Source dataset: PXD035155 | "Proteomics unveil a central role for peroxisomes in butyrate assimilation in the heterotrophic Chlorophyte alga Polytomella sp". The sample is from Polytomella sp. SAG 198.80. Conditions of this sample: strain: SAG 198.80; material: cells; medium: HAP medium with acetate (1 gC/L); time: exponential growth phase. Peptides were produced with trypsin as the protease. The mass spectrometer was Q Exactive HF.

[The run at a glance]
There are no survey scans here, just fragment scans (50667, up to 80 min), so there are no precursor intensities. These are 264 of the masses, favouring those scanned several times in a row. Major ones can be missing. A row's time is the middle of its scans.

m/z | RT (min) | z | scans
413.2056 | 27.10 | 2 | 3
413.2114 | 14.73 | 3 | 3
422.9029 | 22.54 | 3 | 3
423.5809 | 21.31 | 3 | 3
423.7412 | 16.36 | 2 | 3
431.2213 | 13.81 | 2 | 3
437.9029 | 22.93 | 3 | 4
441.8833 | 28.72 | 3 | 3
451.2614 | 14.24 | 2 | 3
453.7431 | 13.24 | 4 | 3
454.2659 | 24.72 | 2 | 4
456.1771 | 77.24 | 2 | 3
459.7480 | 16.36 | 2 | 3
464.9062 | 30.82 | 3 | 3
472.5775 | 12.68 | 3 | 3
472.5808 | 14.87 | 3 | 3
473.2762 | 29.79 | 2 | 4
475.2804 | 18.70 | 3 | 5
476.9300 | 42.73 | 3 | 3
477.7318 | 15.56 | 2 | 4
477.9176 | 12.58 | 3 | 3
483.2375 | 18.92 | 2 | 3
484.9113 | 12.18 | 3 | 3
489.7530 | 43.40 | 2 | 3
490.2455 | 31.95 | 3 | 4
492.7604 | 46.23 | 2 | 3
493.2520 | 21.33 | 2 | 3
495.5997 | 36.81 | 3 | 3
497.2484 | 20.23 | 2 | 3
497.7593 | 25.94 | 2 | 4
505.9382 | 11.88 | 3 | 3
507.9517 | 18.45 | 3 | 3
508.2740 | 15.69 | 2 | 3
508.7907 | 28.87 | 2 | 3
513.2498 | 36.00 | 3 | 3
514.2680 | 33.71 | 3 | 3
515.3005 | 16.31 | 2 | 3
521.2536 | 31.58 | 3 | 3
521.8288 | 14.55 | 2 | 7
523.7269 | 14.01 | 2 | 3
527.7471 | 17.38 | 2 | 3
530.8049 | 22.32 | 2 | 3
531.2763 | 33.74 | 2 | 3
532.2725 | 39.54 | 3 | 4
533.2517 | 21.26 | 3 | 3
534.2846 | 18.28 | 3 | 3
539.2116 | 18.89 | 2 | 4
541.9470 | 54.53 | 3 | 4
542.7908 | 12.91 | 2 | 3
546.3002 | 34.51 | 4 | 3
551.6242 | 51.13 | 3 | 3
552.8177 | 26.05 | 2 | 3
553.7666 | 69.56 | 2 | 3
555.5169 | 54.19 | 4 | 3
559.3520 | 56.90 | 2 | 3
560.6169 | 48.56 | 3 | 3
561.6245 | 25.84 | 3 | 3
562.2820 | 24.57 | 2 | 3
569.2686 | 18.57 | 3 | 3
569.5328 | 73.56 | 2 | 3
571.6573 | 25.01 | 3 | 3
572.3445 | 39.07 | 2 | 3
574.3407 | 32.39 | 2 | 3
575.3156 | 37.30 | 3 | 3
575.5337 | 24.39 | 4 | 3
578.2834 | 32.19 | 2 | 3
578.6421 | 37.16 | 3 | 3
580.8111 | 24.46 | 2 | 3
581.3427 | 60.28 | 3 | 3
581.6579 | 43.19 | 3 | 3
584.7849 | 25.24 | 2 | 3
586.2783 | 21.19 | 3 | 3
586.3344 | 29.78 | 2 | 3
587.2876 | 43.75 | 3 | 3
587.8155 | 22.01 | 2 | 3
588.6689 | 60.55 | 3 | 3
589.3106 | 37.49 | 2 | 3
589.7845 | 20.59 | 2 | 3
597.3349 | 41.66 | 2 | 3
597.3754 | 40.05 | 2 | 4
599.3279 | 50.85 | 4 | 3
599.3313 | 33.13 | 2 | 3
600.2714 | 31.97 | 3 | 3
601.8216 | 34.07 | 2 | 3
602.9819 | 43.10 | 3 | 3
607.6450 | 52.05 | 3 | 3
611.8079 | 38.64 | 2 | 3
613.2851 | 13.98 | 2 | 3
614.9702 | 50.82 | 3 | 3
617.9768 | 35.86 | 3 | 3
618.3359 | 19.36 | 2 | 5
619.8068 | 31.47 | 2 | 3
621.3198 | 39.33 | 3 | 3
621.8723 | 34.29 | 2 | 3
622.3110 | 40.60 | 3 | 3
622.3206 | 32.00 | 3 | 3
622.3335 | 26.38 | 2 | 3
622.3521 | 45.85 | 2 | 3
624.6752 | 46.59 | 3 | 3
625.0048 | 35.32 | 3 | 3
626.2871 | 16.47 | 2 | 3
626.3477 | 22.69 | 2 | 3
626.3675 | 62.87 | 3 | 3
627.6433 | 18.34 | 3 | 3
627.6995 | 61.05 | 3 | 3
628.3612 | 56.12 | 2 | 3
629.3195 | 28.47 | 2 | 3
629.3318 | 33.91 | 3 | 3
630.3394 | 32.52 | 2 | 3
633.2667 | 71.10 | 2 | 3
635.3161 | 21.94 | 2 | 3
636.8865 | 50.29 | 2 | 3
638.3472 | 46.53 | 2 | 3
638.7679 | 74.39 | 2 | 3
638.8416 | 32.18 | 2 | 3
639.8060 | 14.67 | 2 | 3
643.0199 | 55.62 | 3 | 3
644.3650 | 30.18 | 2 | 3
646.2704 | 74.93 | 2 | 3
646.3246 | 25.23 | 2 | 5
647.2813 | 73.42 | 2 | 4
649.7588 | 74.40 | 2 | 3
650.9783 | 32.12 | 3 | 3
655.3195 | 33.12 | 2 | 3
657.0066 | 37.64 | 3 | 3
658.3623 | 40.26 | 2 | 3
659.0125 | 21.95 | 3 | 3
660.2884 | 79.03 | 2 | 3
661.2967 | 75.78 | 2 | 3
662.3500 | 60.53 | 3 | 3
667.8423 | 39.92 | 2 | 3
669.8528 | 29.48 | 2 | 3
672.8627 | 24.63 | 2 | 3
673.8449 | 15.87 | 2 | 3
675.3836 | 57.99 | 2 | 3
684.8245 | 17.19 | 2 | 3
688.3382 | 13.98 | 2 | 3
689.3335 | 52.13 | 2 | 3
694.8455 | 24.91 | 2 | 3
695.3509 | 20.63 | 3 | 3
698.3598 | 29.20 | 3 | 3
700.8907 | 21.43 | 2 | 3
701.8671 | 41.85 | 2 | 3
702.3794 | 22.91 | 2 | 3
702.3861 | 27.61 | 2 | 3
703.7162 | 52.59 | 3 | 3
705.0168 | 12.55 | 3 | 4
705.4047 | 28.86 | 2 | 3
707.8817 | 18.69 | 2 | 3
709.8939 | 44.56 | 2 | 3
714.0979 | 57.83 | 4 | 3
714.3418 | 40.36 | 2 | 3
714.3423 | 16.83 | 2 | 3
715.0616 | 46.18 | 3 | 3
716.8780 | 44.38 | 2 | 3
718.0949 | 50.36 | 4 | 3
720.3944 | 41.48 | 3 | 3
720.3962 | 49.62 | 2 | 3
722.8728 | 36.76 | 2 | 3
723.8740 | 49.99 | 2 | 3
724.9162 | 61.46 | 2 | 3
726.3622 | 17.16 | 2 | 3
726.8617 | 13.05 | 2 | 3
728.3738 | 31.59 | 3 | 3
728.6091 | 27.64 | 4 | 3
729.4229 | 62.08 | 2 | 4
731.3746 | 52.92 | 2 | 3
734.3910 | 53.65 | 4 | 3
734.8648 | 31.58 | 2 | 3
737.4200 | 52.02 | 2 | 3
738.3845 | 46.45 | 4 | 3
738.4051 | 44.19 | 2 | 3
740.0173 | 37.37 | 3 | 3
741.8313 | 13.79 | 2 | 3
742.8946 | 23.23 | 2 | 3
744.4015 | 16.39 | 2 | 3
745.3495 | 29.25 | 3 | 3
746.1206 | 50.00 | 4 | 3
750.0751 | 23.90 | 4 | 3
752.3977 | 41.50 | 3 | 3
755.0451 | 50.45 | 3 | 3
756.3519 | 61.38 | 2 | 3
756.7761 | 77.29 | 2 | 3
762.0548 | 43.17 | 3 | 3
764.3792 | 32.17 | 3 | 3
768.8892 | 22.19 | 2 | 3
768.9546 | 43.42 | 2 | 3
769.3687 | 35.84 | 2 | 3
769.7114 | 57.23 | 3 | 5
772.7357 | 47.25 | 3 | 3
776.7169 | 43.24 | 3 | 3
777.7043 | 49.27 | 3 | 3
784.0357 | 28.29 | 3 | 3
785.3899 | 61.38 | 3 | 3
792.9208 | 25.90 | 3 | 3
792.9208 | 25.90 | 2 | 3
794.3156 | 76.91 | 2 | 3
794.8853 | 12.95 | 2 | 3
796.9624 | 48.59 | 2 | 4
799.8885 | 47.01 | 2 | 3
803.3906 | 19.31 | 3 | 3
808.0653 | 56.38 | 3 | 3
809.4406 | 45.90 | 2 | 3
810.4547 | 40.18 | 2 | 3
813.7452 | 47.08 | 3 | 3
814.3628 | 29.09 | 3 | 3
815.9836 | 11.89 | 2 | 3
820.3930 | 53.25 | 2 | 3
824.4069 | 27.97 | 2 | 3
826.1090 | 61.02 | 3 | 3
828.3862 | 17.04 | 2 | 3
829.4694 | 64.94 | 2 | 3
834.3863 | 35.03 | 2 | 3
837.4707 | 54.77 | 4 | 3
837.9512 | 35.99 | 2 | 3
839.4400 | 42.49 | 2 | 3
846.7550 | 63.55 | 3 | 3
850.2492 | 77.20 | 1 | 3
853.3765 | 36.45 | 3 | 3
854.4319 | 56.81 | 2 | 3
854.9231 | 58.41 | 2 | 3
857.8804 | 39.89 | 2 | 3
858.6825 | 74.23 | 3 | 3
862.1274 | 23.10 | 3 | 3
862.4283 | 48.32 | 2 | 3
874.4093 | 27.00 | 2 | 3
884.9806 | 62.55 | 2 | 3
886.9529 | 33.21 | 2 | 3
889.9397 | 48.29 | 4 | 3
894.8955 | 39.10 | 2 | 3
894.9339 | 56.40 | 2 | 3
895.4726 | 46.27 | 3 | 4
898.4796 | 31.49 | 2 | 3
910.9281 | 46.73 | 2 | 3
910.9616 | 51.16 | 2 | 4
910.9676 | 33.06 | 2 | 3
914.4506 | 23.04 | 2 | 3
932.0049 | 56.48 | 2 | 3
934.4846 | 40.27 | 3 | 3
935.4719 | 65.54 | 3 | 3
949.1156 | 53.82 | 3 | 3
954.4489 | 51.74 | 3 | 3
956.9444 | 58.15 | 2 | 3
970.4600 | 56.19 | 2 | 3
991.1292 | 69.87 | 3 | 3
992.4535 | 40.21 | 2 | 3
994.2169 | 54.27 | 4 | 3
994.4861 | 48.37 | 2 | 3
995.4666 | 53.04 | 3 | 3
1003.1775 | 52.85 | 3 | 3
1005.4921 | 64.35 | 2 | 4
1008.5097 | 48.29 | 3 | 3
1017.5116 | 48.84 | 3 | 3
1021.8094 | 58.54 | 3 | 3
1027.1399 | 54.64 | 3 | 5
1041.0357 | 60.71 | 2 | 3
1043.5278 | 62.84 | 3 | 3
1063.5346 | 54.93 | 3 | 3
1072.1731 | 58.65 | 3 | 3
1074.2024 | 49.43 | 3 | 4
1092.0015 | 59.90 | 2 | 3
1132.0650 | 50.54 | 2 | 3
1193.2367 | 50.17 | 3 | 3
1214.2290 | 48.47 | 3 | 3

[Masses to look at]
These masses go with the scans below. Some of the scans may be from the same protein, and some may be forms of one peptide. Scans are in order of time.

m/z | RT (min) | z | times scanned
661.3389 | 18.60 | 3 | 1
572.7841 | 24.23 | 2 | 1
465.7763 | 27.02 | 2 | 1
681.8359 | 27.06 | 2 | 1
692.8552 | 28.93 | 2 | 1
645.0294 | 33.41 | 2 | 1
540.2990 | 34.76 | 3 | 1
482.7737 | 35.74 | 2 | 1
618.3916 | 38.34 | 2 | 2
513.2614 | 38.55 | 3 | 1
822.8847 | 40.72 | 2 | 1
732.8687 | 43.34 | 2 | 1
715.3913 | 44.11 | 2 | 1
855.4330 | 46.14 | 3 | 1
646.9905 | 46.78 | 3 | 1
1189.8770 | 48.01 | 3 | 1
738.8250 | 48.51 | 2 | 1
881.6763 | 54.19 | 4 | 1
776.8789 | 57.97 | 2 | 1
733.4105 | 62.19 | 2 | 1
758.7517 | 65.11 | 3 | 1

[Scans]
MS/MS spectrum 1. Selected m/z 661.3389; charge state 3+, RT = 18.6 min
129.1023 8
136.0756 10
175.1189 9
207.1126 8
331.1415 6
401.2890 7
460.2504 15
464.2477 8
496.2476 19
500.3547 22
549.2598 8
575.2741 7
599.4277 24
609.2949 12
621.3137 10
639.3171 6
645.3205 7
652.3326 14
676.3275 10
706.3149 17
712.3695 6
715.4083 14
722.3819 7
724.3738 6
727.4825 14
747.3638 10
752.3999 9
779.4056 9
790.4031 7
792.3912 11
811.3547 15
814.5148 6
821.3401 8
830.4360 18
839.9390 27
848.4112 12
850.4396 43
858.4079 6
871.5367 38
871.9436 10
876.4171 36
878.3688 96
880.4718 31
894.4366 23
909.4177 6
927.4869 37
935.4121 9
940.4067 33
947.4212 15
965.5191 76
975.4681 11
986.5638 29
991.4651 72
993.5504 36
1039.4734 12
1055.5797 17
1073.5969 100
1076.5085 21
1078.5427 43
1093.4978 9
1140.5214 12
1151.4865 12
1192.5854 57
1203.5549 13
Ranked matches:
1. YAGDKM[+15.9949]QVSDGSQVVILR (99%)
Source protein: 20 kDa chaperonin, chloroplastic (PPAR00522_LOCUS6160, A0A7S0UWH3, Polytomella parva)
Interpreted peaks: {"y10": 1073.5969, "y8": 871.5367, "y9": 986.5638, "y5": 599.4277, "y4": 500.3547, "y10-H2O": 1055.5797, "y6": 727.4825, "imm. Y": 136.0756, "y1": 175.1189, "a2": 207.1126, "y3": 401.2890, "y7": 814.5148, "b8": 909.4177}

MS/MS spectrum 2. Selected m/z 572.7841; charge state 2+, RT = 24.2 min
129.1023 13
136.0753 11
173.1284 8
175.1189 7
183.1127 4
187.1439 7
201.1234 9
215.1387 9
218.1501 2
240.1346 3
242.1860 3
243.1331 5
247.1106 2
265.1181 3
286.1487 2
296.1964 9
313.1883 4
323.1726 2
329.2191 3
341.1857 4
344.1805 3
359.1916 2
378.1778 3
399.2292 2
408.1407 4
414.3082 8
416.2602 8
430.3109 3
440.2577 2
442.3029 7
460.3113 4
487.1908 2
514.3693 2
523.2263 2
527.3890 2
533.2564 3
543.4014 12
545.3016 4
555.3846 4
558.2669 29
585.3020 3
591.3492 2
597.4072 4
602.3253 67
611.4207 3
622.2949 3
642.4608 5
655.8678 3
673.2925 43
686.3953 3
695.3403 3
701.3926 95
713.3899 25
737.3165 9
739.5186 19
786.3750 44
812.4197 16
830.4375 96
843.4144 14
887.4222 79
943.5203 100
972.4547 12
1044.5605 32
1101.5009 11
Ranked matches:
1. GSITLDYYGR (99%)
Source protein: Alpha,alpha-trehalose-phosphate synthase (UDP-forming) (PPAR00522_LOCUS19753, A0A7S0VJU0, Polytomella parva)
Interpreted peaks: {"y7": 887.4222, "y6": 786.3750, "y5": 673.2925, "y4": 558.2669, "imm. Y": 136.0753, "y1": 175.1189, "y3-NH3": 378.1778, "b3-H2O": 240.1346, "b4": 359.1916}

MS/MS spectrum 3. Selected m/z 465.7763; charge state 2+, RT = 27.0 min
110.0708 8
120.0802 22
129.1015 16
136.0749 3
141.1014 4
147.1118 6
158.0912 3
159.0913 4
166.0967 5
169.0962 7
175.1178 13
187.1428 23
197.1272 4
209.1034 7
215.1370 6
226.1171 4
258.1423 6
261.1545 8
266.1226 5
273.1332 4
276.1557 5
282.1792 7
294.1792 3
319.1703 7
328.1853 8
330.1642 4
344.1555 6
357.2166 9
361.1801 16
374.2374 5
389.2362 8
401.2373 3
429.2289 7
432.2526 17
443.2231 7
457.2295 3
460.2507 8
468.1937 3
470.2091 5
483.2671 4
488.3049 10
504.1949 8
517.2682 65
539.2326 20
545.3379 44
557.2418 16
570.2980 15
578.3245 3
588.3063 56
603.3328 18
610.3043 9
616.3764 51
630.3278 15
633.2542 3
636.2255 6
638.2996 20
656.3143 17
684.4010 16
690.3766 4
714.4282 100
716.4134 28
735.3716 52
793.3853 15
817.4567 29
Ranked matches:
1. LTLDVIEK (99%)
Source protein: Ribosome-recycling factor, chloroplastic (PPAR00522_LOCUS22294, A0A7S0YU57, Polytomella parva)
Interpreted peaks: {"y7": 817.4567, "y6": 716.4134, "a2": 187.1428, "y5": 603.3328, "y1-H2O": 129.1015, "y4": 488.3049, "y3": 389.2362, "y2-H2O": 258.1423, "y1": 147.1118, "b2": 215.1370, "y2": 276.1557, "b2-H2O": 197.1272}

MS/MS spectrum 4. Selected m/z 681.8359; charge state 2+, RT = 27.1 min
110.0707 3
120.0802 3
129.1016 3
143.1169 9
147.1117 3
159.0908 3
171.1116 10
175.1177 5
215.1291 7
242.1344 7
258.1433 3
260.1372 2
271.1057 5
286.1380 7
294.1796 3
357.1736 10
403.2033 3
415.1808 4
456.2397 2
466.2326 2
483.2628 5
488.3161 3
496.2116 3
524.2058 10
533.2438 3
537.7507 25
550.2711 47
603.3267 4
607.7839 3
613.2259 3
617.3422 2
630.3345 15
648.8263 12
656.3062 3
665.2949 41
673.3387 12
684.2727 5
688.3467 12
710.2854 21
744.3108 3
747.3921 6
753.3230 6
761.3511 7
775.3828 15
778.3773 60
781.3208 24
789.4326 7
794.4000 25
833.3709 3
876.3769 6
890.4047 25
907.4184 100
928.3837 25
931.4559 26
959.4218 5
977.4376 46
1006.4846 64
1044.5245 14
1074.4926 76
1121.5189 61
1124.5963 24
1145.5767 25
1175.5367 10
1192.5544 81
Ranked matches:
1. AVADVEIDFNNR (99%)
Source protein: Uncharacterized protein (PPAR00522_LOCUS13724, A0A7S0V3E9, Polytomella parva)
Interpreted peaks: {"y7": 907.4184, "y10": 1192.5544, "b10": 1074.4926, "y8": 1006.4846, "y9": 1121.5189, "y6": 778.3773, "y4": 550.2711, "y5": 665.2949, "y7-NH3": 890.4047, "y10-NH3": 1175.5367, "b4": 357.1736, "b2": 171.1116, "a2": 143.1169, "internal VAD": 286.1380, "y6-NH3": 761.3511, "y1": 175.1177, "internal ADVE": 415.1808, "y4-NH3": 533.2438, "imm. F": 120.0802, "y3": 403.2033, "b5": 456.2397}

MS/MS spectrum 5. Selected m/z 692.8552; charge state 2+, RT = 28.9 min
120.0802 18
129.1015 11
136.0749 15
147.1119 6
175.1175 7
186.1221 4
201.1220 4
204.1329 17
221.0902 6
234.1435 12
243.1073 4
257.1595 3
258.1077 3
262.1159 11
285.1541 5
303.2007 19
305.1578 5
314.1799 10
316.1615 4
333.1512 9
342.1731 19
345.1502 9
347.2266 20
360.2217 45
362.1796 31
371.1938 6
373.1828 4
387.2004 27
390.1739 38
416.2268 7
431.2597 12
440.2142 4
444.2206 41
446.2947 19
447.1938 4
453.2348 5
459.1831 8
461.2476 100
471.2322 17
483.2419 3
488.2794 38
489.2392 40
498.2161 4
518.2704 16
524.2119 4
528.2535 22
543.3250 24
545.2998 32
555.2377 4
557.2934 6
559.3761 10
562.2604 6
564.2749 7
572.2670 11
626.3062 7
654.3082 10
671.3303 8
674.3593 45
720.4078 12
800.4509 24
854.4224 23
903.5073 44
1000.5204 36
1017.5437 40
Ranked matches:
1. YGFNSQEIVLSK (98%)
Source protein: 20 kDa chaperonin, chloroplastic (PPAR00522_LOCUS6160, A0A7S0UWH3, Polytomella parva)
Interpreted peaks: {"y8": 903.5073, "y9": 1017.5437, "y9-NH3": 1000.5204, "y3": 347.2266, "y4": 446.2947, "imm. F": 120.0802, "imm. Y": 136.0749, "y2": 234.1435, "y1-H2O": 129.1015, "y5": 559.3761, "internal NSQE": 459.1831, "b2": 221.0902, "y1": 147.1119}

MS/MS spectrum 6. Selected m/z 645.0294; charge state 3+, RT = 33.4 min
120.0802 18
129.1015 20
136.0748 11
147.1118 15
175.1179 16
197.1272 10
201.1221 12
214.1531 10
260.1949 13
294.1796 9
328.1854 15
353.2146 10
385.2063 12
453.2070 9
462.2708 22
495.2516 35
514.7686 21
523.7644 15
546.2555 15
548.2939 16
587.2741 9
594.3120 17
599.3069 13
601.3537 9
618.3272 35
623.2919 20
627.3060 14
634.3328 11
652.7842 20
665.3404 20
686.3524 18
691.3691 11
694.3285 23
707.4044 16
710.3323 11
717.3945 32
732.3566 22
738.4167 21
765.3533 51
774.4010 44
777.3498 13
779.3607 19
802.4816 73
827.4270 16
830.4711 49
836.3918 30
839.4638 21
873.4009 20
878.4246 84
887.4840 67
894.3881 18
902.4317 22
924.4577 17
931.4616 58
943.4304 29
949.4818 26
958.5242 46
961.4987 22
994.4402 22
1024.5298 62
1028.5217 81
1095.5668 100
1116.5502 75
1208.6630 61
Ranked matches:
1. QLGVDVLIAGQTHQAAALK (90%)
Source protein: Vacuolar protein sorting-associated protein 29 (PPAR00522_LOCUS4067, A0A7S0Y9F8, Polytomella parva)
Interpreted peaks: {"y11": 1095.5668, "y12": 1208.6630, "b5-H2O": 495.2516, "y8": 839.4638, "y7": 738.4167, "y1-H2O": 129.1015, "b6-H2O": 594.3120, "b7-H2O": 707.4044, "y11^2+": 548.2939, "y1": 147.1118, "y2": 260.1949, "a2": 214.1531, "y6": 601.3537}

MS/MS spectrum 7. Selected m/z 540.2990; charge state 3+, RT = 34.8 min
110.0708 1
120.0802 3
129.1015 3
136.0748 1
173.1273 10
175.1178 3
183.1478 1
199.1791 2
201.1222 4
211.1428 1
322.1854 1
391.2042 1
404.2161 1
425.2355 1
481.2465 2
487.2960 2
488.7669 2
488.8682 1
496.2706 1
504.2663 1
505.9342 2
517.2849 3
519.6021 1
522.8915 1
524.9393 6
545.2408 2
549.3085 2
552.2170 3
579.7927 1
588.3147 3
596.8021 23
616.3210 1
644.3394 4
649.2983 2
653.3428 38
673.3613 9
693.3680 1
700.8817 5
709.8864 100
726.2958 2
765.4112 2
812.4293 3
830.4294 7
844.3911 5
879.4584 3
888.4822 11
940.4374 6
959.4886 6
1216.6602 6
Ranked matches:
1. SILLDTFRGEQALR (99%)
Source protein: Ribosome production factor 2 homolog (PPAR00522_LOCUS14616, A0A7S0V4Q9, Polytomella parva)
Interpreted peaks: {"y12^2+": 709.8864, "y11^2+": 653.3428, "y10^2+": 596.8021, "a2": 173.1273, "y6": 673.3613, "y12-H2O^2+": 700.8817, "b2": 201.1222, "y11-H2O^2+": 644.3394, "y1": 175.1178, "y7-NH3": 812.4293, "imm. F": 120.0802, "y8^2+": 488.7669, "y4": 487.2960}

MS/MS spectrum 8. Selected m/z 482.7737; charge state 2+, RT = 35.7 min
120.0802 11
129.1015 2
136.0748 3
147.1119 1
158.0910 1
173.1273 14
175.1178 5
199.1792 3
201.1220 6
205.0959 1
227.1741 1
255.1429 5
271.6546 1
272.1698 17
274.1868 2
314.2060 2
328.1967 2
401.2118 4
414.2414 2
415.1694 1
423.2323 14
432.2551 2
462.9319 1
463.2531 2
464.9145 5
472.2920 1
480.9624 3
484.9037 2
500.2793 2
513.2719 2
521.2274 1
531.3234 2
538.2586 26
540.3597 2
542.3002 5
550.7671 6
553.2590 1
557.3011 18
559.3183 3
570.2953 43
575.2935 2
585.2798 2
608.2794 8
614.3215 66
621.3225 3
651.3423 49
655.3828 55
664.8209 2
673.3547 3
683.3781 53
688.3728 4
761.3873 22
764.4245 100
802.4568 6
Ranked matches:
1. SILLDTFR (99%)
Source protein: Ribosome production factor 2 homolog (PPAR00522_LOCUS14616, A0A7S0V4Q9, Polytomella parva)
Interpreted peaks: {"y6": 764.4245, "y5": 651.3423, "y4": 538.2586, "a2": 173.1273, "y3": 423.2323, "imm. F": 120.0802, "b2": 201.1220, "y1": 175.1178, "b3": 314.2060, "y4-NH3": 521.2274, "y1-NH3": 158.0910}

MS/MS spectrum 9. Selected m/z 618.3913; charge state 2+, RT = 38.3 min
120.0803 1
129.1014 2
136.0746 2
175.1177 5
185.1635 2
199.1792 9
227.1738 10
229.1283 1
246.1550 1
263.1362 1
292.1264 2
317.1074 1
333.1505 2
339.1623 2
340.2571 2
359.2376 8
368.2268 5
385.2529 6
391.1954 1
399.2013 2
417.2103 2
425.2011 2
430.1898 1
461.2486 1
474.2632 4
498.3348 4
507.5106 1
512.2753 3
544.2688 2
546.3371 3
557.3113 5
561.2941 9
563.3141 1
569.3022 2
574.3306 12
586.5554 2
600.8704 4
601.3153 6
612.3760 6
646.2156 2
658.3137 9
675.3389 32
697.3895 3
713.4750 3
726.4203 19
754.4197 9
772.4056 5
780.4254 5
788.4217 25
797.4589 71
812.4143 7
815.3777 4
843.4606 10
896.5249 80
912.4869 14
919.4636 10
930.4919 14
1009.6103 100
Ranked matches:
1. LIIVANNLPLR (99%)
Source protein: Alpha,alpha-trehalose-phosphate synthase (UDP-forming) (PPAR00522_LOCUS19753, A0A7S0VJU0, Polytomella parva)
Interpreted peaks: {"y9": 1009.6103, "y8": 896.5249, "y7": 797.4589, "y6": 726.4203, "b2": 227.1738, "a2": 199.1792, "y5": 612.3760, "y3": 385.2529, "y1": 175.1177, "y7-NH3": 780.4254, "y3-NH3": 368.2268, "y4": 498.3348, "b3": 340.2571}

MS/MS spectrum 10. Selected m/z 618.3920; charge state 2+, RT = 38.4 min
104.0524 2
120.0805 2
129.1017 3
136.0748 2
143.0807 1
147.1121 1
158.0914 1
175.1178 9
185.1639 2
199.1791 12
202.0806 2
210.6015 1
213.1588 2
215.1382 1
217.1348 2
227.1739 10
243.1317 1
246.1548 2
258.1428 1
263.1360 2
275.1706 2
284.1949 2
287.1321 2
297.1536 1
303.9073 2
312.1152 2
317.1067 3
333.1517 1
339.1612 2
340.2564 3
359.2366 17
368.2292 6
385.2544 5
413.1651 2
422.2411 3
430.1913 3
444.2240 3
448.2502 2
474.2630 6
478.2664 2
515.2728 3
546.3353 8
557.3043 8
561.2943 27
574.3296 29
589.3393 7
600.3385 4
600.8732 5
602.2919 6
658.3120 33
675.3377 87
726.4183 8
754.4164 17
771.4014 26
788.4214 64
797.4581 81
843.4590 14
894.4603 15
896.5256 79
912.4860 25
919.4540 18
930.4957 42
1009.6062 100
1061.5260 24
The same precursor as scan 9 and at about the same time. Recurring here: scan 9's b2, b3, y1, y3, y6, y7, y8 and y9.
Ranked matches:
1. LIIVANNLPLR (99%)
Source protein: Alpha,alpha-trehalose-phosphate synthase (UDP-forming) (PPAR00522_LOCUS19753, A0A7S0VJU0, Polytomella parva)
Interpreted peaks: {"y9": 1009.6062, "y7": 797.4581, "y8": 896.5256, "a2": 199.1791, "b2": 227.1739, "y1": 175.1178, "y6": 726.4183, "y3-NH3": 368.2292, "y3": 385.2544, "b3": 340.2564, "internal IVA": 284.1949, "y1-NH3": 158.0914}

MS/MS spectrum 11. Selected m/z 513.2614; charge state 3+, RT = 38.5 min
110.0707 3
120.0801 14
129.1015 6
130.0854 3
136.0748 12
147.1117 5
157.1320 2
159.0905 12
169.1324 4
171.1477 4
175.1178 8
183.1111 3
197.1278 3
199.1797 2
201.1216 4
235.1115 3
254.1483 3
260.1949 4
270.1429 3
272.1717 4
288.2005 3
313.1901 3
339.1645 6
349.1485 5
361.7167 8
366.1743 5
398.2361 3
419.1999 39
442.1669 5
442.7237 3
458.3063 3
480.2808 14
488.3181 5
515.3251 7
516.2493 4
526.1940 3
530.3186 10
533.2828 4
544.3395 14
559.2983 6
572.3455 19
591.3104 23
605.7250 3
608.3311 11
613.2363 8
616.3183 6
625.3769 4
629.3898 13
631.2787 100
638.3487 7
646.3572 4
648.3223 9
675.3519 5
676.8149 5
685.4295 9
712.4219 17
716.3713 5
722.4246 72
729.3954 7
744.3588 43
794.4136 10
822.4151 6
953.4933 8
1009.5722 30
Ranked matches:
1. RFDPDLWQGYIK (99%)
Source protein: Alpha,alpha-trehalose-phosphate synthase (UDP-forming) (PPAR00522_LOCUS19753, A0A7S0VJU0, Polytomella parva)
Interpreted peaks: {"b5": 631.2787, "b6": 744.3588, "b3": 419.1999, "y5-NH3": 591.3104, "y4": 480.2808, "imm. F": 120.0801, "imm. W": 159.0905, "imm. Y": 136.0748, "y5": 608.3311, "y6": 794.4136, "y1-H2O": 129.1015, "a6": 716.3713, "internal QGY": 349.1485, "y1": 147.1117, "b4": 516.2493, "y2": 260.1949, "y1-NH3": 130.0854}

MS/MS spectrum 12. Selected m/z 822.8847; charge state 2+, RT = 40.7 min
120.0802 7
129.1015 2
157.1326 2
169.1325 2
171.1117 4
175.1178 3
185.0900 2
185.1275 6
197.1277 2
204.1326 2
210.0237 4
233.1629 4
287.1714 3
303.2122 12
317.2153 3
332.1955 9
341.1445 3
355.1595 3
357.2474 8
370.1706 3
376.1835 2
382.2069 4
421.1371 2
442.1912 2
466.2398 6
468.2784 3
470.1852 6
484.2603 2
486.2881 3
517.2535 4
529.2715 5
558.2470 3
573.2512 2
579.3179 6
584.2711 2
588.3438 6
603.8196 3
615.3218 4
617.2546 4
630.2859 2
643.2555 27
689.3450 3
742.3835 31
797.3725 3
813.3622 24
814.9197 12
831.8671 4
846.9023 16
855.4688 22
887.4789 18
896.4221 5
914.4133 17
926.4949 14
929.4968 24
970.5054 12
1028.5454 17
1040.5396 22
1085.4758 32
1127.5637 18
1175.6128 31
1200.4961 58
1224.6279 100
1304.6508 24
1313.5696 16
Ranked matches:
1. MSSDPSNAIYLFSGR (99%)
Source protein: Alpha,alpha-trehalose-phosphate synthase (UDP-forming) (PPAR00522_LOCUS19753, A0A7S0VJU0, Polytomella parva)
Interpreted peaks: {"y11": 1224.6279, "y6": 742.3835, "y9": 1040.5396, "y7": 855.4688, "y10": 1127.5637, "y8": 926.4949, "imm. F": 120.0802, "y4": 466.2398, "y5": 579.3179, "y1": 175.1178, "y11-H2O^2+": 603.8196, "internal PSNA": 370.1706, "b4": 421.1371}

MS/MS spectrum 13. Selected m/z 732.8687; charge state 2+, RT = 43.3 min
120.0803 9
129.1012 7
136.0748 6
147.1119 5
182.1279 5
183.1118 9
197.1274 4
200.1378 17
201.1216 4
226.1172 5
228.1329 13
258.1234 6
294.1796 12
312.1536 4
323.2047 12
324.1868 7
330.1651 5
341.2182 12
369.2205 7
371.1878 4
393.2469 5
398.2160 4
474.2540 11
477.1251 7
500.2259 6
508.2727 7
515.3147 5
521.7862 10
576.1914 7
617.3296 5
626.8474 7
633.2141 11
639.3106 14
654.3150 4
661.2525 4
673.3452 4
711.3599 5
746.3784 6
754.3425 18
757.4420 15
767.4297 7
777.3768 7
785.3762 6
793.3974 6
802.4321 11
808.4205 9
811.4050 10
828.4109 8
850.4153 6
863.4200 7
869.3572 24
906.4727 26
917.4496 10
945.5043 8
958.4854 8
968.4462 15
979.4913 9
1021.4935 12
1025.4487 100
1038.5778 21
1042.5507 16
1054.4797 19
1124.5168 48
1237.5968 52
Ranked matches:
1. QVLVGVDDMDVFK (99%)
Source protein: Alpha,alpha-trehalose-phosphate synthase (UDP-forming) (PPAR00522_LOCUS19753, A0A7S0VJU0, Polytomella parva)
Interpreted peaks: {"y9": 1025.4487, "y11": 1237.5968, "y10": 1124.5168, "y7": 869.3572, "b10-H2O": 1054.4797, "y6": 754.3425, "a2": 200.1378, "y8": 968.4462, "y5": 639.3106, "b2": 228.1329, "y2": 294.1796, "b3": 341.2182, "b3-H2O": 323.2047, "imm. F": 120.0803, "b8-H2O": 808.4205, "y1-H2O": 129.1012, "y4": 508.2727, "b3-NH3": 324.1868, "internal DDMD": 477.1251, "y3": 393.2469, "y1": 147.1119, "internal VGVD": 371.1878}

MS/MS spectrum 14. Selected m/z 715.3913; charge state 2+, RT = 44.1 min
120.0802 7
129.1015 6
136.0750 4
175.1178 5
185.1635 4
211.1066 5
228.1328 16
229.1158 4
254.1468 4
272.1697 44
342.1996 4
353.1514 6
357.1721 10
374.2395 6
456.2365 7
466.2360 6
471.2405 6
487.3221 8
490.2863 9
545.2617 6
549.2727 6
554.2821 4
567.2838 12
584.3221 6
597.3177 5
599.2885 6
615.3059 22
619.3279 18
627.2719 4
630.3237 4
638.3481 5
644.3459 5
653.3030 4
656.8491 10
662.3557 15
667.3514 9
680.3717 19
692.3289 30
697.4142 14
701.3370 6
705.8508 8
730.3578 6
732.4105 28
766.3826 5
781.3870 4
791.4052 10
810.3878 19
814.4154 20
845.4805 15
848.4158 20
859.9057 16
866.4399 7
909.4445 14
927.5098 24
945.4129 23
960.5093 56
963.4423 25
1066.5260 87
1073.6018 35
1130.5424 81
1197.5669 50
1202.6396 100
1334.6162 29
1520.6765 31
Ranked matches:
1. VQEIDIIETLEK (99%)
Source protein: Saposin B-type domain-containing protein (PPAR00522_LOCUS1324, A0A7S0Y9Y7, Polytomella parva)
Interpreted peaks: {"y10": 1202.6396, "y8": 960.5093, "y9": 1073.6018, "y6": 732.4105, "b6-H2O": 680.3717, "y5": 619.3279, "b2": 228.1328, "y7": 845.4805, "b5-H2O": 567.2838, "b3": 357.1721, "y11-H2O^2+": 656.8491, "y4": 490.2863, "internal EIDI": 471.2405, "y1-H2O": 129.1015, "b2-NH3": 211.1066, "internal IDI": 342.1996}
Likely co-fragmented peptide: SQHITIWTDVDGVFSADPR (3+, m/z 715.35): y1 175.1178, y2 272.1697, b3 353.1514, b4 466.2360, y5 545.2617, y6 692.3289, y7 791.4052, y8 848.4158, y9 963.4423

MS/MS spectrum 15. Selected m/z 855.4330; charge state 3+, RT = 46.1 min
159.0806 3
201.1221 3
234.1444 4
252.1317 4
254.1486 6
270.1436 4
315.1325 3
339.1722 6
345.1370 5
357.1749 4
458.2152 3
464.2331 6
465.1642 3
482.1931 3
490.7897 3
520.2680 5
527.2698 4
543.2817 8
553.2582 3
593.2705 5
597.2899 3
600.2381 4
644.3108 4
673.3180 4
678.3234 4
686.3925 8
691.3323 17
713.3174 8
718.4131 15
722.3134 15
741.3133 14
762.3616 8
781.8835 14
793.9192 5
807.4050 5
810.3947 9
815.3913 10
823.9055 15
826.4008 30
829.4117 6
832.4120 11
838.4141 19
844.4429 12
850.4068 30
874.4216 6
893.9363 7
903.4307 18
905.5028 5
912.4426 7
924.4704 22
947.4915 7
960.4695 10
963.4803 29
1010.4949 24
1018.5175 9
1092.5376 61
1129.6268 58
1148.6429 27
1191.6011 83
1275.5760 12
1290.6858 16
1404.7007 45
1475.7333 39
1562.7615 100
Ranked matches:
1. ASLSSVTNELSANVVELKEETESK (99%)
Source protein: Uncharacterized protein (PPAR00522_LOCUS3948, A0A7S0UNI3, Polytomella parva)
Interpreted peaks: {"y14": 1562.7615, "y10": 1191.6011, "y9": 1092.5376, "y12": 1404.7007, "y13": 1475.7333, "y7": 850.4068, "y8": 963.4803, "y18^2+": 1010.4949, "y11": 1290.6858, "y6": 722.3134, "y14^2+": 781.8835, "y7-H2O": 832.4120, "y16-H2O^2+": 893.9363, "y4": 464.2331, "b3-H2O": 254.1486, "y15-H2O^2+": 829.4117, "internal TNE": 345.1370, "y5": 593.2705, "internal NEL": 357.1749, "b6-H2O": 527.2698, "y2": 234.1444, "internal SL": 201.1221}

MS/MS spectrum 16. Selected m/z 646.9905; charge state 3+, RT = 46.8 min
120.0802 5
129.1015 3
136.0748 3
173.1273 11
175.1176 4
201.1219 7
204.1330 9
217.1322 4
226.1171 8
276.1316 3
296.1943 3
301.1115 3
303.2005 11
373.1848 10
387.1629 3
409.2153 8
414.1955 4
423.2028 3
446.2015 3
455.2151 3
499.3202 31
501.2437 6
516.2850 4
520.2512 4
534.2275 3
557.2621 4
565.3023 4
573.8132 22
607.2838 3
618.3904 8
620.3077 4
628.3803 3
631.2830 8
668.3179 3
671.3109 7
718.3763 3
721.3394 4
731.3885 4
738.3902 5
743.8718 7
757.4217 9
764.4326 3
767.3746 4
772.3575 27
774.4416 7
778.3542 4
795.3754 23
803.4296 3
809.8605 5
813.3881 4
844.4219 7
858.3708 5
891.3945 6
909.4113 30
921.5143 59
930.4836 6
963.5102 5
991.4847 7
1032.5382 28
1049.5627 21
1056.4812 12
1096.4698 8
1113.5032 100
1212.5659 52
Ranked matches:
1. SLLNADLVGFHTFDYAR (99%)
Source protein: Alpha,alpha-trehalose-phosphate synthase (UDP-forming) (PPAR00522_LOCUS19753, A0A7S0VJU0, Polytomella parva)
Interpreted peaks: {"y9": 1113.5032, "y10": 1212.5659, "y7": 909.4113, "y6": 772.3575, "y8": 1056.4812, "a2": 173.1273, "y9-NH3": 1096.4698, "y3": 409.2153, "b2": 201.1219, "y5": 671.3109, "y7-H2O": 891.3945, "imm. F": 120.0802, "y14^2+": 813.3881, "internal LNAD": 414.1955, "y9^2+": 557.2621, "y1": 175.1176, "y7-H2O^2+": 446.2015, "internal NAD": 301.1115, "b3-H2O": 296.1943, "imm. Y": 136.0748, "y7^2+": 455.2151}

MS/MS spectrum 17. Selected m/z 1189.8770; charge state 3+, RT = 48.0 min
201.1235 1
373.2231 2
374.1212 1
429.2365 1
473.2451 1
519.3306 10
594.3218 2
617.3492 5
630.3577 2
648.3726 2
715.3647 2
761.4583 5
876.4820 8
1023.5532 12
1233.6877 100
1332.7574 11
Ranked matches:
1. VTIDEENEDEEETEGEEQEVPLFDIEPFKK picked at isotope +1 (80%)
2. VTIDEEN[+0.9840]EDEEETEGEEQEVPLFDIEPFKK (5%)
3. anything else (15%)
Source protein: Ribosome-recycling factor, chloroplastic (PPAR00522_LOCUS22294, A0A7S0YU57, Polytomella parva)
Interpreted peaks (best match): {"y10": 1233.6877, "y8": 1023.5532, "y11": 1332.7574, "y4": 519.3306, "y7": 876.4820, "y10^2+": 617.3492, "y6": 761.4583, "internal PLFDIE": 715.3647, "y5": 648.3726, "internal PFK": 373.2231, "y5-H2O": 630.3577, "b4": 429.2365, "b2": 201.1235, "internal DEE": 374.1212}

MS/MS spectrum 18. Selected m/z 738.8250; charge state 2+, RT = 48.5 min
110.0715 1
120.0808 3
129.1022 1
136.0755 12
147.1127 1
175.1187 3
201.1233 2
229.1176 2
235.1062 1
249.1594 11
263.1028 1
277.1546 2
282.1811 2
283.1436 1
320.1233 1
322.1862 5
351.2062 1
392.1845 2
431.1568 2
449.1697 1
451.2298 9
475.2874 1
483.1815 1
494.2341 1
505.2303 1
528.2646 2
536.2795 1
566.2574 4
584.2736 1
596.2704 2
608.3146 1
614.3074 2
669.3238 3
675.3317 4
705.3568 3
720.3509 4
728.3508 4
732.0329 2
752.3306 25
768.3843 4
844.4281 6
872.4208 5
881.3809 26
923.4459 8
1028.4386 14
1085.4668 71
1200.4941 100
Ranked matches:
1. YLDGFEWDEFR (99%)
Source protein: Alpha,alpha-trehalose-phosphate synthase (UDP-forming) (PPAR00522_LOCUS19753, A0A7S0VJU0, Polytomella parva)
Interpreted peaks: {"y9": 1200.4941, "y8": 1085.4668, "y6": 881.3809, "y5": 752.3306, "y7": 1028.4386, "imm. Y": 136.0755, "a2": 249.1594, "y3": 451.2298, "y2": 322.1862, "y4": 566.2574, "imm. F": 120.0808, "y1": 175.1187, "internal LD-CO": 201.1233, "internal LD": 229.1176, "internal EWD": 431.1568, "b3": 392.1845, "b5": 596.2704, "b2": 277.1546, "internal DGFE": 449.1697, "internal DGF": 320.1233}

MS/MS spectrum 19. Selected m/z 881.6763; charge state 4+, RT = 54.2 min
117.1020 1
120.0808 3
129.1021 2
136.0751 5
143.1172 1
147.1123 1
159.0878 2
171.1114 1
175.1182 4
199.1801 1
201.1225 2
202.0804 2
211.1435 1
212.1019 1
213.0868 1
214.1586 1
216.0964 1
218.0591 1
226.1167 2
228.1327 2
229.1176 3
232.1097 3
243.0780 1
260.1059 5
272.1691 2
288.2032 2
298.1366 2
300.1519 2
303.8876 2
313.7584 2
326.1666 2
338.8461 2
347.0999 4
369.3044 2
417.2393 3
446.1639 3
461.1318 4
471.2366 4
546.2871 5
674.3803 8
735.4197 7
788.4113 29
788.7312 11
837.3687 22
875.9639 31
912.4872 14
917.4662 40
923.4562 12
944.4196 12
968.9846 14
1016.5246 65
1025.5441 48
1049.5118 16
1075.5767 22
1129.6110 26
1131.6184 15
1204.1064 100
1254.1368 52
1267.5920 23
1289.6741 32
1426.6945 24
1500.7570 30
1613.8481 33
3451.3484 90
Ranked matches:
1. VC[+57.0215]GENNSDAAVEEVLDAHLEELIVENKEELR (99%)
Source protein: Uncharacterized protein (PPAR00522_LOCUS13724, A0A7S0V3E9, Polytomella parva)
Interpreted peaks: {"y20^2+": 1204.1064, "y8": 1016.5246, "y17^2+": 1025.5441, "y7": 917.4662, "y13": 1613.8481, "y14^2+": 875.9639, "y12": 1500.7570, "y6": 788.4113, "y9": 1129.6110, "y16^2+": 968.9846, "y5": 674.3803, "b2": 260.1059, "y4": 546.2871, "internal C[+57.0215]GE": 347.0999, "y1": 175.1182, "y3": 417.2393, "b4": 446.1639, "a2": 232.1097, "internal VE": 229.1176, "internal NS": 202.0804, "internal AVE": 300.1519, "y2": 288.2032, "internal VE-CO": 201.1225, "internal AV": 171.1114, "internal C[+57.0215]G": 218.0591, "internal AV-CO": 143.1172}

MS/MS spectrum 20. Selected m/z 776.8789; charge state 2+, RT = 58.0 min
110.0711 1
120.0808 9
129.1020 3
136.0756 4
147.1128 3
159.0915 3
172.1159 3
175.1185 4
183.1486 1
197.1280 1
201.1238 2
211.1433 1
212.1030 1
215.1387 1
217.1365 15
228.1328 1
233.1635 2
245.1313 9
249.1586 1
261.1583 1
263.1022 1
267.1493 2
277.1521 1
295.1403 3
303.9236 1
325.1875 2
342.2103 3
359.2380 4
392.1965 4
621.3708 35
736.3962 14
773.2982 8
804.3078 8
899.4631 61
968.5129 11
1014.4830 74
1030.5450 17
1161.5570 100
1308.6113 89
Ranked matches:
1. MLFFDYDYVLAR (99%)
Source protein: Alpha,alpha-trehalose-phosphate synthase (UDP-forming) (PPAR00522_LOCUS19753, A0A7S0VJU0, Polytomella parva)
Interpreted peaks: {"y9": 1161.5570, "y10": 1308.6113, "y8": 1014.4830, "y7": 899.4631, "y5": 621.3708, "a2": 217.1365, "y6": 736.3962, "imm. F": 120.0808, "b2": 245.1313, "y1": 175.1185, "imm. Y": 136.0756, "b3": 392.1965, "y3": 359.2380, "y3-NH3": 342.2103, "internal LF-CO": 233.1635, "internal LF": 261.1583, "internal FD": 263.1022}

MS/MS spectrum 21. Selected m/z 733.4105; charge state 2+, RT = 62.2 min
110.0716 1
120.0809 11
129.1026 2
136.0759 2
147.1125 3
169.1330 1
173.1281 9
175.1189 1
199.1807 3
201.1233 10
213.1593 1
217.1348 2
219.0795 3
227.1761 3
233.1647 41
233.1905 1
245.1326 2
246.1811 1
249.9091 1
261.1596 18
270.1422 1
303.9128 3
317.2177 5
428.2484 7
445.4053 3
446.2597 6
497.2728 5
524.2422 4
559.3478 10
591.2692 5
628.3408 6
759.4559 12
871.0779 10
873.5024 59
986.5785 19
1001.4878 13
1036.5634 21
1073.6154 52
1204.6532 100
Ranked matches:
1. FIMSINSLLEAVK picked at isotope +1 (99%)
Source protein: Uncharacterized protein (PPAR00522_LOCUS13724, A0A7S0V3E9, Polytomella parva)
Interpreted peaks: {"y11": 1204.6532, "y8": 873.5024, "y10": 1073.6154, "a2": 233.1647, "y9": 986.5785, "b2": 261.1596, "y7": 759.4559, "imm. F": 120.0809, "internal SI": 201.1233, "y5": 559.3478, "internal SI-CO": 173.1281, "y4-H2O": 428.2484, "y4": 446.2597, "y3": 317.2177, "internal LL-CO": 199.1807, "y1": 147.1125, "internal LL": 227.1761, "internal MS": 219.0795, "internal IM": 245.1326, "y1-H2O": 129.1026, "internal IM-CO": 217.1348, "y2": 246.1811}

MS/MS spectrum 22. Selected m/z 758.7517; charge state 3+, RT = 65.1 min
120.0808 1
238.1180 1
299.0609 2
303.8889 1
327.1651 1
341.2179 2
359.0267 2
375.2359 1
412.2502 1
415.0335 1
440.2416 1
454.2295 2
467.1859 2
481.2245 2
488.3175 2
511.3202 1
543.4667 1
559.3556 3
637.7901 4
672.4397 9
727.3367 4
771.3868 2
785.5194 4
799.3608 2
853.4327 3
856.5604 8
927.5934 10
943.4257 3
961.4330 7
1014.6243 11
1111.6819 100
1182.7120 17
Ranked matches:
1. QASGTGVGSFSLAPSAALLALLSR (90%)
Source protein: Alpha,alpha-trehalose-phosphate synthase (UDP-forming) (PPAR00522_LOCUS19753, A0A7S0VJU0, Polytomella parva)
Interpreted peaks: {"y11": 1111.6819, "y12": 1182.7120, "y10": 1014.6243, "y9": 927.5934, "y6": 672.4397, "y8": 856.5604, "b11-H2O": 961.4330, "y7": 785.5194, "b9-H2O": 727.3367, "y5": 559.3556, "y4": 488.3175, "internal APSA": 327.1651, "y3": 375.2359, "imm. F": 120.0808}

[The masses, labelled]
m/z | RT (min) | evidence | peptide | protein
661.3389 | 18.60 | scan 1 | YAGDKM[+15.9949]QVSDGSQVVILR | 20 kDa chaperonin, chloroplastic (A0A7S0UWH3)
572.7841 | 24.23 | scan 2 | GSITLDYYGR | Alpha,alpha-trehalose-phosphate synthase (UDP-forming) (A0A7S0VJU0)
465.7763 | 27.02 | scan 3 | LTLDVIEK | Ribosome-recycling factor, chloroplastic (A0A7S0YU57)
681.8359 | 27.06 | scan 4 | AVADVEIDFNNR | Uncharacterized protein (A0A7S0V3E9)
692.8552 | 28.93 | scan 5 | YGFNSQEIVLSK | 20 kDa chaperonin, chloroplastic (A0A7S0UWH3)
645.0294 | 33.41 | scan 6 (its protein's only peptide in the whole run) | QLGVDVLIAGQTHQAAALK | Vacuolar protein sorting-associated protein 29 (A0A7S0Y9F8) (rests on one peptide)
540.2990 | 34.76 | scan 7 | SILLDTFRGEQALR | Ribosome production factor 2 homolog (A0A7S0V4Q9)
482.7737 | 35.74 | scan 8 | SILLDTFR | Ribosome production factor 2 homolog (A0A7S0V4Q9)
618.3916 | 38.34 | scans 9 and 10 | LIIVANNLPLR | Alpha,alpha-trehalose-phosphate synthase (UDP-forming) (A0A7S0VJU0)
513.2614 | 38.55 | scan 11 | RFDPDLWQGYIK | Alpha,alpha-trehalose-phosphate synthase (UDP-forming) (A0A7S0VJU0)
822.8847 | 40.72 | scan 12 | MSSDPSNAIYLFSGR | Alpha,alpha-trehalose-phosphate synthase (UDP-forming) (A0A7S0VJU0)
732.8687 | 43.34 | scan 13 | QVLVGVDDMDVFK | Alpha,alpha-trehalose-phosphate synthase (UDP-forming) (A0A7S0VJU0)
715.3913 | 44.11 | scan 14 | VQEIDIIETLEK | Saposin B-type domain-containing protein (A0A7S0Y9Y7)
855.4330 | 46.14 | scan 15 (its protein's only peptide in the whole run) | ASLSSVTNELSANVVELKEETESK | Uncharacterized protein (A0A7S0UNI3) (rests on one peptide)
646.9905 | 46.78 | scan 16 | SLLNADLVGFHTFDYAR | Alpha,alpha-trehalose-phosphate synthase (UDP-forming) (A0A7S0VJU0)
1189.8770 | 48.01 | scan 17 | VTIDEENEDEEETEGEEQEVPLFDIEPFKK picked at isotope +1 (uncertain) | Ribosome-recycling factor, chloroplastic (A0A7S0YU57)
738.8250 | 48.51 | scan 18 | YLDGFEWDEFR | Alpha,alpha-trehalose-phosphate synthase (UDP-forming) (A0A7S0VJU0)
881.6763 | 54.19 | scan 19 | VC[+57.0215]GENNSDAAVEEVLDAHLEELIVENKEELR | Uncharacterized protein (A0A7S0V3E9)
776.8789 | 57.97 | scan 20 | MLFFDYDYVLAR | Alpha,alpha-trehalose-phosphate synthase (UDP-forming) (A0A7S0VJU0)
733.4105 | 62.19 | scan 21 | FIMSINSLLEAVK picked at isotope +1 | Uncharacterized protein (A0A7S0V3E9)
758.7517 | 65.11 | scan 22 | QASGTGVGSFSLAPSAALLALLSR | Alpha,alpha-trehalose-phosphate synthase (UDP-forming) (A0A7S0VJU0)

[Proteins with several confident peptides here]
- Scans 1 and 5: 2 peptides of 20 kDa chaperonin, chloroplastic (PPAR00522_LOCUS6160, A0A7S0UWH3, Polytomella parva). These scans cover residues 101-112 and 209-226 of its 234 residues.
- Scans 2, 9, 10, 11, 12, 13, 16, 18, 20 and 22: 9 peptides of Alpha,alpha-trehalose-phosphate synthase (UDP-forming) (PPAR00522_LOCUS19753, A0A7S0VJU0, Polytomella parva). These scans cover residues 52-62, 162-173, 242-258, 277-286, 302-312, 326-338, 578-589 and 611-649 of its 950 residues.
- Scans 3 and 17: 2 peptides of Ribosome-recycling factor, chloroplastic (PPAR00522_LOCUS22294, A0A7S0YU57, Polytomella parva). These scans cover residues 131-160 and 257-264 of its 334 residues.
- Scans 4, 19 and 21: 3 peptides of Uncharacterized protein (PPAR00522_LOCUS13724, A0A7S0V3E9, Polytomella parva). These scans cover residues 28-39, 61-73 and 95-125 of its 159 residues.
- Scans 7 and 8: 2 peptides of Ribosome production factor 2 homolog (PPAR00522_LOCUS14616, A0A7S0V4Q9, Polytomella parva). These scans cover residues 185-198 of its 336 residues.